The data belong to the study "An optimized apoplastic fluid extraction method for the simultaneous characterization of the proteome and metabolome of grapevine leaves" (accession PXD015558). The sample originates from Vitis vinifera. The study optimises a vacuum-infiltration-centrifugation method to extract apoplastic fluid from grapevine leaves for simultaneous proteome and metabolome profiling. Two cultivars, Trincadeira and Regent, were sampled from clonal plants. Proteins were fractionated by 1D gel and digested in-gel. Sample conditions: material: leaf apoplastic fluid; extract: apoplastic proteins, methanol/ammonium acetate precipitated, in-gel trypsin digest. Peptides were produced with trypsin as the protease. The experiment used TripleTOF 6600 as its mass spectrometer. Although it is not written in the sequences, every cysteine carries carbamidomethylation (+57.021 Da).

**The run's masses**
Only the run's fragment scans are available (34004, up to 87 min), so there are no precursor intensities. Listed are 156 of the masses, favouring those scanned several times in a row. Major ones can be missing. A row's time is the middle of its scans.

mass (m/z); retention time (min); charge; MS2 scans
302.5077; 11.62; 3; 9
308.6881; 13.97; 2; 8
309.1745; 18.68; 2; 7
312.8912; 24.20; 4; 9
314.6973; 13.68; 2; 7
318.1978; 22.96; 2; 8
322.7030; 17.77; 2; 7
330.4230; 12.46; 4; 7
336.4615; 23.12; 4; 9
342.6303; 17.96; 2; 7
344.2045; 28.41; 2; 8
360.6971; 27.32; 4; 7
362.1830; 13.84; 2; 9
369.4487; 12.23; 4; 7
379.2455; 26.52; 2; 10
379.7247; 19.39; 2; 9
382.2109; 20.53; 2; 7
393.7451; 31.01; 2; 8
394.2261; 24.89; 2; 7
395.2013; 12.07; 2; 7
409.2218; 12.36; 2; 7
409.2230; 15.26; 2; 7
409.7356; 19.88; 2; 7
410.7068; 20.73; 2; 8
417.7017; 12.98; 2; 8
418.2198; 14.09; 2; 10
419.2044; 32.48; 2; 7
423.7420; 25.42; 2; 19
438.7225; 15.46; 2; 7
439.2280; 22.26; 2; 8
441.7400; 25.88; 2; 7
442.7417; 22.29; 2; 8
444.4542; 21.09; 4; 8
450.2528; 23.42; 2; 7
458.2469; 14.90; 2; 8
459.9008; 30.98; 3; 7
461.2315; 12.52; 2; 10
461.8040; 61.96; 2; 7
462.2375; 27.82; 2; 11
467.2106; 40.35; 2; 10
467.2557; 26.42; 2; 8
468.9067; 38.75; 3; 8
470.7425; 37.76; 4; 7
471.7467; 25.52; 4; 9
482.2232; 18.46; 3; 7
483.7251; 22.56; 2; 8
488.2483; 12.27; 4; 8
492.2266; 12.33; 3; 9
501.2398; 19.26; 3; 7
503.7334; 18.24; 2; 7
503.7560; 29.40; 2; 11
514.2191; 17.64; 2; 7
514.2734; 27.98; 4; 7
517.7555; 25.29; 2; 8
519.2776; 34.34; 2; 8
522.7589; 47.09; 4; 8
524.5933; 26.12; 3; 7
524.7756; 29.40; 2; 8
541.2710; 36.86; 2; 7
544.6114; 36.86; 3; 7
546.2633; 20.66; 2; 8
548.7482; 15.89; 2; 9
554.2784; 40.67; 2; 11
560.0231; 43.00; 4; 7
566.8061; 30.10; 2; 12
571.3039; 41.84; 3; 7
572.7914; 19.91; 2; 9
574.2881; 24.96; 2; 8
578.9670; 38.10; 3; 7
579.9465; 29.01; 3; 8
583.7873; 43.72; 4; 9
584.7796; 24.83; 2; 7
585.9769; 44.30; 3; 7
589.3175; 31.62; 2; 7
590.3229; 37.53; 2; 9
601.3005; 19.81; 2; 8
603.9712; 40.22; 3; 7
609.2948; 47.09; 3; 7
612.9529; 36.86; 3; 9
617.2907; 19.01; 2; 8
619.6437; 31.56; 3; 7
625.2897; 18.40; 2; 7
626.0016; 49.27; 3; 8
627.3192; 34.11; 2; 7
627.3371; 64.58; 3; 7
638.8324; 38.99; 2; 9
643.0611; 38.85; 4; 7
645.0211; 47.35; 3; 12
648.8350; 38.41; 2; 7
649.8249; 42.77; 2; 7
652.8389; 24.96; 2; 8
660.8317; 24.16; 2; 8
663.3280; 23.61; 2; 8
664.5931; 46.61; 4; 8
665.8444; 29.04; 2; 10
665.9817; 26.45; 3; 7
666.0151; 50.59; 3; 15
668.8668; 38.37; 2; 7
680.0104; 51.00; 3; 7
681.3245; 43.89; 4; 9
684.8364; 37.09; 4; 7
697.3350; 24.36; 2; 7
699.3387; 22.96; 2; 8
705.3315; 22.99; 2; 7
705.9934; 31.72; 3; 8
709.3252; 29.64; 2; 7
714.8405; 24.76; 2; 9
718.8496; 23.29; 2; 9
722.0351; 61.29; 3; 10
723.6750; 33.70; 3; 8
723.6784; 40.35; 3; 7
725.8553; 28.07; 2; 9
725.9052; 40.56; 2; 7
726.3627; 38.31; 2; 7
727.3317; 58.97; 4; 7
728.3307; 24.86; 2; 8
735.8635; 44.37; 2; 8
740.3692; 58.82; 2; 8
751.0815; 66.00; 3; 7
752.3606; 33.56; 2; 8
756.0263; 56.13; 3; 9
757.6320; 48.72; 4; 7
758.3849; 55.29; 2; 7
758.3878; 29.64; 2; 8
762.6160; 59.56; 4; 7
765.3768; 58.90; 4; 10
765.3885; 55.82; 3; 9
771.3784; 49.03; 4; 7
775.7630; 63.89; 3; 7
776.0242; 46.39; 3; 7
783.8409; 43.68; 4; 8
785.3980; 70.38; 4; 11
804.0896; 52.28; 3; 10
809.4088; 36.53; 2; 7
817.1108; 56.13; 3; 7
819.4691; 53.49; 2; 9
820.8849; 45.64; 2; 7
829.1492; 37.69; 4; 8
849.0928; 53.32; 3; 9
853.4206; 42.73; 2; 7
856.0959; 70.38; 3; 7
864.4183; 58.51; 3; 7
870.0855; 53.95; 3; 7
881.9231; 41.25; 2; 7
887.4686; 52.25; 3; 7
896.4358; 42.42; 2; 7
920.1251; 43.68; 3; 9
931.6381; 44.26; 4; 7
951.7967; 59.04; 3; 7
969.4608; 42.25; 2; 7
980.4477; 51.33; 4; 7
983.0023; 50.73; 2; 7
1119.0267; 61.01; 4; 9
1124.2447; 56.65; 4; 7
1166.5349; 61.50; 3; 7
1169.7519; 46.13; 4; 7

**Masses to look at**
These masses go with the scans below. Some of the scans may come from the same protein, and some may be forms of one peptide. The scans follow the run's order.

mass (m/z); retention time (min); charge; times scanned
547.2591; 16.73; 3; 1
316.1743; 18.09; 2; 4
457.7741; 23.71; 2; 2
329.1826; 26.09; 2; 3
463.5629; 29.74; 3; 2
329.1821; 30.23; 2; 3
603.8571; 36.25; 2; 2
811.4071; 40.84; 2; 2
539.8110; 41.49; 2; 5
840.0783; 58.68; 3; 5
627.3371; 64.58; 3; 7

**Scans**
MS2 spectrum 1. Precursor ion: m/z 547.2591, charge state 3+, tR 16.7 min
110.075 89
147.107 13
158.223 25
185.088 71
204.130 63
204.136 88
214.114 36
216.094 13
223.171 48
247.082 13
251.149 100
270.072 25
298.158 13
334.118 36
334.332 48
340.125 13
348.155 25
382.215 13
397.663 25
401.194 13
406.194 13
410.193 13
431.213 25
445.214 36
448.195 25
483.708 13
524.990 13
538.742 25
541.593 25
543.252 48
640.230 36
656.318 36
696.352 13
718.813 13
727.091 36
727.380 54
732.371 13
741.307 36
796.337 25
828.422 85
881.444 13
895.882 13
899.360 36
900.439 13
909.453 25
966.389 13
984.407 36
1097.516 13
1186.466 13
Ions assigned:
mz,ion
204.136,y2+
406.194,y4+
543.252,y5+
656.318,y6+
727.380,y7+
828.422,y8+
251.149,b2+
640.230,b6+
741.307,b7+
984.407,b10+
1097.516,b11+
718.813,b14++
881.444,y9-H2O+
397.663,b8-H2O++
448.195,b9-H2O++
966.389,b10-H2O+
483.708,b10-H2O++
110.075,a1+
541.593,p-NH3+++
340.125,HSD internal
Sequences that fit: {"HIGGCDTATALHSDGK": "99%"}

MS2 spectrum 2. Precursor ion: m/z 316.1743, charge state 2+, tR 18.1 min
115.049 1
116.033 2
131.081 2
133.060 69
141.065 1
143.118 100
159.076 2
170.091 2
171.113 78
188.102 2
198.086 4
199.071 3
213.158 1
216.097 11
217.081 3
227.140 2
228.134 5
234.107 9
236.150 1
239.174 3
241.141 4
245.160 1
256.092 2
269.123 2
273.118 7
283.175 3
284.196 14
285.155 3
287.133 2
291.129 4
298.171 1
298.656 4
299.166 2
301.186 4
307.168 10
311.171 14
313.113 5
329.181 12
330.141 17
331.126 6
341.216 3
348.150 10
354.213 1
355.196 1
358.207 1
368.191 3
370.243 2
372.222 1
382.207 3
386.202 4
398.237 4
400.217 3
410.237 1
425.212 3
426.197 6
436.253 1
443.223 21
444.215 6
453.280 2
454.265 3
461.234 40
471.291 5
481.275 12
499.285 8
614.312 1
Ions assigned:
mz,ion
133.060,y1+
234.107,y2+
291.129,y3+
348.150,y4+
461.234,y5+
171.113,b2+
284.196,b3+
341.216,b4+
398.237,b5+
499.285,b6+
115.049,y1-H2O+
116.033,y1-NH3+
216.097,y2-H2O+
217.081,y2-NH3+
273.118,y3-H2O+
330.141,y4-H2O+
331.126,y4-NH3+
443.223,y5-H2O+
481.275,b6-H2O+
143.118,a2+
370.243,a5+
471.291,a6+
307.168,p-H2O++
131.081,GT-CO internal
141.065,GT-H2O internal
159.076,GT internal
213.158,VL internal
228.134,LGG internal
329.181,LGGT internal
Sequences that fit: {"AVLGGTN": "99%"}

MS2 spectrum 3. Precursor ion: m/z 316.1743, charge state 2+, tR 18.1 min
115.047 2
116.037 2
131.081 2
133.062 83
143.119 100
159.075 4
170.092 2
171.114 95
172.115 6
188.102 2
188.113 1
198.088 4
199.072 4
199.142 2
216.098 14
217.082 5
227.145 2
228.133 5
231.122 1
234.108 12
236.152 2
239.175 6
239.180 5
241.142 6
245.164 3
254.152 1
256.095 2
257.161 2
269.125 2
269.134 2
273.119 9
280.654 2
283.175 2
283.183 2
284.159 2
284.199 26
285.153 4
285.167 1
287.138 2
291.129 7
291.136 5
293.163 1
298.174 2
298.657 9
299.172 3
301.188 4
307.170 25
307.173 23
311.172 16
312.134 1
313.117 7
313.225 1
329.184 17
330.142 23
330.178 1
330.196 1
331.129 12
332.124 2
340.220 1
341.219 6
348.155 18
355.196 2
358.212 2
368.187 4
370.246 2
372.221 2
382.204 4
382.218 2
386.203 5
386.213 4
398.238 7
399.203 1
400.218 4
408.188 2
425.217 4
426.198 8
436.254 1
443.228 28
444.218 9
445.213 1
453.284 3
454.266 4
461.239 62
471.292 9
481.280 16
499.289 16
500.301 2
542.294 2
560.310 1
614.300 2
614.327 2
The same precursor as scan 2 and at about the same time. Shared peaks include scan 2's b4+, b5+, b6+, y1+, y2+, y3+, y4+ and y5+.
Ions assigned:
mz,ion
133.062,y1+
234.108,y2+
291.129,y3+
348.155,y4+
461.239,y5+
560.310,y6+
171.114,b2+
284.199,b3+
341.219,b4+
398.238,b5+
499.289,b6+
116.037,y1-NH3+
216.098,y2-H2O+
217.082,y2-NH3+
273.119,y3-H2O+
330.142,y4-H2O+
331.129,y4-NH3+
443.228,y5-H2O+
444.218,y5-NH3+
542.294,y6-H2O+
481.280,b6-H2O+
143.119,a2+
313.225,a4+
370.246,a5+
471.292,a6+
307.170,p-H2O++
131.081,GT-CO internal
159.075,GT internal
228.133,LGG internal
329.184,LGGT internal
172.115,b2+ M+1
500.301,b6+ M+1
Sequences that fit: {"AVLGGTN": "99%"}

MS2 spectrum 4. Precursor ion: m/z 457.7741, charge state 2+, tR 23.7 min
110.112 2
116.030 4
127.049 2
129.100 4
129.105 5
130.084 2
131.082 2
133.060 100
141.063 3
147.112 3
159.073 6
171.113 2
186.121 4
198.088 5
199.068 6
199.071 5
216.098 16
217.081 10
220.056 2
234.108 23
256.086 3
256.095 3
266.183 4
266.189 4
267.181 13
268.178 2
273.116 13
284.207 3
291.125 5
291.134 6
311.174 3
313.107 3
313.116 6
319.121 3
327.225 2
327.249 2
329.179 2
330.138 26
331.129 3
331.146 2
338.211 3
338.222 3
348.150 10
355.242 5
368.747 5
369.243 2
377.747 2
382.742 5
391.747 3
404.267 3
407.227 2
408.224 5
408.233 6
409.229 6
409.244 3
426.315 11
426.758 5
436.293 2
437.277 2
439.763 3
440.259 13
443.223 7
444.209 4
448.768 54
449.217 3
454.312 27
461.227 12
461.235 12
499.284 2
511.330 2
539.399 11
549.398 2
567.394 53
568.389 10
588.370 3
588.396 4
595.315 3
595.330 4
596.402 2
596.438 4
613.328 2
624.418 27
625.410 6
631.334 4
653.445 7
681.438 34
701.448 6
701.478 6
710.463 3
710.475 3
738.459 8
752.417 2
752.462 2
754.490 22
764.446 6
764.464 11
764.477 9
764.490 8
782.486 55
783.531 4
Compared with scan 2, this peptide measures about 283.20 Da heavier. Recurring here: that scan's y1+, y2+, y3+, y4+ and y5+. Shifted by that mass: that scan's b2+ to 454.312 (b4+ here), b3+ to 567.394 (b5+ here), b4+ to 624.418 (b6+ here), b5+ to 681.438 (b7+ here), b6+ to 782.486 (b8+ here).
Ions assigned:
mz,ion
133.060,y1+
234.108,y2+
291.134,y3+
348.150,y4+
461.235,y5+
631.334,y7+
284.207,b2+
355.242,b3+
454.312,b4+
567.394,b5+
624.418,b6+
681.438,b7+
782.486,b8+
391.747,b8++
116.030,y1-NH3+
216.098,y2-H2O+
217.081,y2-NH3+
273.116,y3-H2O+
330.138,y4-H2O+
331.129,y4-NH3+
443.223,y5-H2O+
444.209,y5-NH3+
613.328,y7-H2O+
266.189,b2-H2O+
267.181,b2-NH3+
338.211,b3-NH3+
436.293,b4-H2O+
437.277,b4-NH3+
549.398,b5-H2O+
764.464,b8-H2O+
382.742,b8-H2O++
327.249,a3+
426.315,a4+
539.399,a5+
653.445,a7+
754.490,a8+
448.768,p-H2O++
171.113,AV internal
331.146,y4-H2O+ M+1
568.389,b5+ M+1
Sequences that fit: {"(ac)-LKAVLGGTN": "80%", "none of these": "20%"}

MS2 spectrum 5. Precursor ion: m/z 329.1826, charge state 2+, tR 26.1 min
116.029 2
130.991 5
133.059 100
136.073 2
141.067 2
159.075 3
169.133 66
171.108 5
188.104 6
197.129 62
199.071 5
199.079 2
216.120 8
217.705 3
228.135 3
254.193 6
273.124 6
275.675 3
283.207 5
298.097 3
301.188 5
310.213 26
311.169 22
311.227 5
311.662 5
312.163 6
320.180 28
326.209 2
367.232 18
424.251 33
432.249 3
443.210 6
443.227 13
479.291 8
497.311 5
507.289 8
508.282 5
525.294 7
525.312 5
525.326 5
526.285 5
Compared with scan 2, this peptide measures about 26.02 Da heavier. Recurring here: that scan's y1+. Shifted by that mass: scan 2's b2+ to 197.129, b3+ to 310.213, b4+ to 367.232, b5+ to 424.251, b6+ to 525.312.
Ions assigned:
mz,ion
133.059,y1+
197.129,b2+
310.213,b3+
367.232,b4+
424.251,b5+
525.312,b6+
273.124,y3-H2O+
443.227,y5-H2O+
507.289,b6-H2O+
169.133,a2+
497.311,a6+
320.180,p-H2O++
141.067,GT-H2O internal
159.075,GT internal
228.135,LGG internal
Sequences that fit: {"(+26)-AVLGGTN": "85%", "none of these": "15%"}

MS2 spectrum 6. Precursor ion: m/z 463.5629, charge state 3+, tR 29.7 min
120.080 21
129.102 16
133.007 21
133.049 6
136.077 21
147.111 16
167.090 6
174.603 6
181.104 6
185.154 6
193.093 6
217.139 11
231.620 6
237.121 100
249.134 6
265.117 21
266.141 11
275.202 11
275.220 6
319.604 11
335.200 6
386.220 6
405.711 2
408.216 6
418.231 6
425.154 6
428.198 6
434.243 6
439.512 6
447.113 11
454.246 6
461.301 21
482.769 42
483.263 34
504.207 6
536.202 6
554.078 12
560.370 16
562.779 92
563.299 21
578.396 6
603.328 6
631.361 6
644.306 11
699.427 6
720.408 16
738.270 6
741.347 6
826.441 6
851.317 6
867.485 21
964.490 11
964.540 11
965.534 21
Ions assigned:
mz,ion
147.111,y1+
275.202,y2+
461.301,y4+
560.370,y5+
720.408,y6+
867.485,y7+
434.243,y7++
964.540,y8+
482.769,y8++
562.779,y9++
644.306,y10++
265.117,b2+
425.154,b3+
129.102,y1-H2O+
504.207,b4-H2O+
237.121,a2+
120.080,immonium F
136.077,immonium Y
483.263,y8++ M+1
Sequences that fit: {"TYCPFCVSVKK": "99%"}

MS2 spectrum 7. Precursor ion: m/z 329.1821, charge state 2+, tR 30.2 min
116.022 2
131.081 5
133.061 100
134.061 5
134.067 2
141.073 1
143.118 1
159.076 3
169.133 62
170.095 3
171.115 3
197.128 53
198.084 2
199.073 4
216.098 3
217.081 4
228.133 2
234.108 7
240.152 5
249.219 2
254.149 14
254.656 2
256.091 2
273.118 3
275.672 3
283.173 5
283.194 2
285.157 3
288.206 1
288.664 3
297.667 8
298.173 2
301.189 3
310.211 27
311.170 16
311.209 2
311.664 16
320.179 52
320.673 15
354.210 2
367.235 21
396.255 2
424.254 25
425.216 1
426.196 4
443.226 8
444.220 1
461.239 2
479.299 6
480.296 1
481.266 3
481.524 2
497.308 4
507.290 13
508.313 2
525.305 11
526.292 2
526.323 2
Same precursor as scan 5, but 4 min later. The peaks in common include that scan's b2+, b3+, b4+, b5+, b6+ and y1+.
Ions assigned:
mz,ion
133.061,y1+
234.108,y2+
461.239,y5+
197.128,b2+
310.211,b3+
367.235,b4+
424.254,b5+
525.305,b6+
216.098,y2-H2O+
217.081,y2-NH3+
273.118,y3-H2O+
443.226,y5-H2O+
507.290,b6-H2O+
169.133,a2+
396.255,a5+
497.308,a6+
320.179,p-H2O++
320.673,p-NH3++
131.081,GT-CO internal
143.118,LG-CO internal
159.076,GT internal
171.115,LG internal
228.133,LGG internal
134.061,y1+ M+1
311.209,b3+ M+1
Sequences that fit: {"(+26)-AVLGGTN": "85%", "none of these": "15%"}

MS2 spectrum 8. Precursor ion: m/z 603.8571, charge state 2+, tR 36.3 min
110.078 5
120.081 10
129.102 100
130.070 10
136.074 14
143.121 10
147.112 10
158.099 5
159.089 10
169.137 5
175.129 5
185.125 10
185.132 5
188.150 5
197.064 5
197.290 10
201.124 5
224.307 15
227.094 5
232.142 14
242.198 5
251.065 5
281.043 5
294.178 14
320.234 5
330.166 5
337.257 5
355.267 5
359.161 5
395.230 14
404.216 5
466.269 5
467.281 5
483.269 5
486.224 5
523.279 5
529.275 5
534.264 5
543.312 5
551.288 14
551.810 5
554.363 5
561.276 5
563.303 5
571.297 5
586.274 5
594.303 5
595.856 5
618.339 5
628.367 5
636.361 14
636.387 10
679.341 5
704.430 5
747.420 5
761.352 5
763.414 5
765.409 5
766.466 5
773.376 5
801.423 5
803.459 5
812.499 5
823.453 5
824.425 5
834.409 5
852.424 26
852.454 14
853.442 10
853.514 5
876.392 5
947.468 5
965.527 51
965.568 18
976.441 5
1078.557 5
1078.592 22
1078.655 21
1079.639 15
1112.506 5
Ions assigned:
mz,ion
147.112,y1+
294.178,y2+
395.230,y3+
466.269,y4+
523.279,y5+
636.361,y6+
765.409,y7+
852.454,y8+
965.527,y9+
483.269,y9++
1078.592,y10+
355.267,b3+
812.499,b8+
129.102,y1-H2O+
618.339,y6-H2O+
747.420,y7-H2O+
834.409,y8-H2O+
337.257,b3-H2O+
330.166,LSE internal
120.081,immonium F
Sequences that fit: {"KLLSELGATFK": "99%"}

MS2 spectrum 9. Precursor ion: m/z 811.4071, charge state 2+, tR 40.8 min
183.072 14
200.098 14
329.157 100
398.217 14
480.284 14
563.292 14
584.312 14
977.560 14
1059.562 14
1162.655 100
Ions assigned:
mz,ion
480.284,y4+
1162.655,y11+
200.098,b2+
329.157,b3+
183.072,b2-NH3+
Sequences that fit: {"AQEMVSSNPVVVFSK": "90%"}

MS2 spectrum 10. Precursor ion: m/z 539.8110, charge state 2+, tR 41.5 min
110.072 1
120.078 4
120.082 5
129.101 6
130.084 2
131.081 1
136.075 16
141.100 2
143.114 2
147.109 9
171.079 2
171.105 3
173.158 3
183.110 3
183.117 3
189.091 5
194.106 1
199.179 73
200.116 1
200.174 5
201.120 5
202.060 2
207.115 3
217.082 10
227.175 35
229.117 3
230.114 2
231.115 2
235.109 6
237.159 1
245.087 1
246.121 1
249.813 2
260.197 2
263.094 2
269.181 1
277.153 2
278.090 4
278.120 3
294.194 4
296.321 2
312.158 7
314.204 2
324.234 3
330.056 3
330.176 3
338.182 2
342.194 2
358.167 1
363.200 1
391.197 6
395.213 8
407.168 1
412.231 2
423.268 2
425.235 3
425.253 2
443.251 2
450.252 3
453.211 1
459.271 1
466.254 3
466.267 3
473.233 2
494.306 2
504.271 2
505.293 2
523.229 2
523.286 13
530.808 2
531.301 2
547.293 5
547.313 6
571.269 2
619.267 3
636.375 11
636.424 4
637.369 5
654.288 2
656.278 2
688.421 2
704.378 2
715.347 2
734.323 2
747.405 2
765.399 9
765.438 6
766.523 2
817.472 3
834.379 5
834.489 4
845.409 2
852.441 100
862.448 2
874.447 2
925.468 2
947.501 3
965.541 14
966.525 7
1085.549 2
Relative to scan 8, the neutral mass is about 128.09 Da lighter. The peaks in common include scan 8's y1+, y4+, y5+, y6+, y7+, y8+ and y9+. Shifted by that mass: scan 8's b3+ to 227.175 (b2+ here).
Ions assigned:
mz,ion
147.109,y1+
395.213,y3+
466.267,y4+
523.286,y5+
636.375,y6+
765.399,y7+
852.441,y8+
965.541,y9+
227.175,b2+
314.204,b3+
443.251,b4+
129.101,y1-H2O+
130.084,y1-NH3+
277.153,y2-NH3+
505.293,y5-H2O+
747.405,y7-H2O+
947.501,y9-H2O+
425.235,b4-H2O+
199.179,a2+
530.808,p-H2O++
531.301,p-NH3++
183.110,LS-H2O internal
201.120,LS internal
217.082,SE internal
230.114,GAT internal
120.082,immonium F
637.369,y6+ M+1
Sequences that fit: {"LLSELGATFK": "99%"}

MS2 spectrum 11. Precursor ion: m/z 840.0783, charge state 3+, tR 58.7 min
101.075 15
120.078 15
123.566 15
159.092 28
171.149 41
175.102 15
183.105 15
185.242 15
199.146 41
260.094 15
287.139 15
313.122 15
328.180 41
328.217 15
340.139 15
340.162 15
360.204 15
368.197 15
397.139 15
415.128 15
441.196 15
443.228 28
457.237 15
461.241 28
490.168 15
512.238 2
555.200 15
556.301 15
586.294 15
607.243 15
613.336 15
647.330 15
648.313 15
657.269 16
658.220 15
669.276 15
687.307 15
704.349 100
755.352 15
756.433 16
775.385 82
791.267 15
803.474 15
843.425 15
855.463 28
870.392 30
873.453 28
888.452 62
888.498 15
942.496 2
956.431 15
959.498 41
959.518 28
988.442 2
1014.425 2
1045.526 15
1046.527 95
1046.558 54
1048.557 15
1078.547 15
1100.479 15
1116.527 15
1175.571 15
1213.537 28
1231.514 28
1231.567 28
Ions assigned:
mz,ion
360.204,y3+
461.241,y4+
647.330,y5+
704.349,y6+
775.385,y7+
888.452,y8+
959.498,y9+
1046.527,y10+
199.146,b2+
328.180,b3+
556.301,b5+
873.453,b8+
988.442,b9+
1116.527,b11+
1231.514,b12+
443.228,y4-H2O+
687.307,y6-NH3+
942.496,y9-NH3+
1213.537,b12-H2O+
171.149,a2+
287.139,QSA internal
159.092,immonium W
Sequences that fit: {"VVELDTESDGADLQSALAGWTGQR": "99%"}

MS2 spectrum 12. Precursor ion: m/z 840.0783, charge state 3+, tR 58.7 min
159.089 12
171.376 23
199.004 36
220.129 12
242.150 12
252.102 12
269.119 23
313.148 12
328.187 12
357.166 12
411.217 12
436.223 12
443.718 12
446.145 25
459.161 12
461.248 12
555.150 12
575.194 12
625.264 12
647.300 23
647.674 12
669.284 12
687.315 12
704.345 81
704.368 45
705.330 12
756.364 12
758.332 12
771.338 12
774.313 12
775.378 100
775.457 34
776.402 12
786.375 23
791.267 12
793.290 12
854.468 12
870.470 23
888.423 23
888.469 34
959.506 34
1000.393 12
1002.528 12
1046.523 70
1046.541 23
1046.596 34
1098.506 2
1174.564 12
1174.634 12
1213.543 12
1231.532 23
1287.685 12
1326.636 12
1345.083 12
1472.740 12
The same precursor as scan 11 and at about the same time. Shared peaks include that scan's b3+, b12+, y4+, y6+, y7+, y8+, y9+ and y10+.
Ions assigned:
mz,ion
461.248,y4+
704.345,y6+
775.378,y7+
888.469,y8+
959.506,y9+
1046.541,y10+
1287.685,y12+
328.187,b3+
786.375,b7+
1231.532,b12+
687.315,y6-NH3+
870.470,y8-H2O+
436.223,y8-NH3++
1098.506,b11-H2O+
1213.543,b12-H2O+
242.150,LQ internal
Sequences that fit: {"VVELDTESDGADLQSALAGWTGQR": "90%"}

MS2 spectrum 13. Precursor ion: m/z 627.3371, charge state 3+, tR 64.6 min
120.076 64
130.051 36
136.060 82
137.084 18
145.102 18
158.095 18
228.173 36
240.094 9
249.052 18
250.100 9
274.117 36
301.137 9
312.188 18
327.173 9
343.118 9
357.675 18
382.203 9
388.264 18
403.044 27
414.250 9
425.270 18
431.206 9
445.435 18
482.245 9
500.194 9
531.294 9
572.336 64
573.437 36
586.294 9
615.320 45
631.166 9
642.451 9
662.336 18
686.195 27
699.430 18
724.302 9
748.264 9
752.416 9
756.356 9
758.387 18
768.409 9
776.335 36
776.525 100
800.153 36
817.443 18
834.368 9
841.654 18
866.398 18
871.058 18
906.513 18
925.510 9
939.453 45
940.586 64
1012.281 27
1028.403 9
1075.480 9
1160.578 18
Ions assigned: nothing assigned
Sequences that fit: not identified

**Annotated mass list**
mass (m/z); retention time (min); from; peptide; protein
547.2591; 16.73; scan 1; HIGGCDTATALHSDGK; Glutaredoxin domain-containing protein (A0ABY9D9T0)
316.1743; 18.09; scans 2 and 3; AVLGGTN; Germin-like protein (A0ABY9CT89)
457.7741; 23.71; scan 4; (ac)-LKAVLGGTN (uncertain); Germin-like protein (A0ABY9CT89), if the peptide is right
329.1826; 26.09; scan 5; (+26)-AVLGGTN; Germin-like protein (A0ABY9CT89)
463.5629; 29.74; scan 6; TYCPFCVSVKK; Glutaredoxin domain-containing protein (A0ABY9D9T0)
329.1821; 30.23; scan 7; (+26)-AVLGGTN; Germin-like protein (A0ABY9CT89)
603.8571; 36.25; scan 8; KLLSELGATFK; Glutaredoxin domain-containing protein (A0ABY9D9T0)
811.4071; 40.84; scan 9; AQEMVSSNPVVVFSK; Glutaredoxin domain-containing protein (A0ABY9D9T0)
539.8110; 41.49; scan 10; LLSELGATFK; Glutaredoxin domain-containing protein (A0ABY9D9T0)
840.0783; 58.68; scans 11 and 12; VVELDTESDGADLQSALAGWTGQR; Glutaredoxin domain-containing protein (A0ABY9D9T0)
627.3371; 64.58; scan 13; unassigned; -

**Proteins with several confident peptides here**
- Scans 1, 6, 8, 9, 10, 11 and 12: 6 peptides of Glutaredoxin domain-containing protein (VitviT2T_022428, A0ABY9D9T0). These scans cover residues 6-65 and 76-91 of its 114 residues.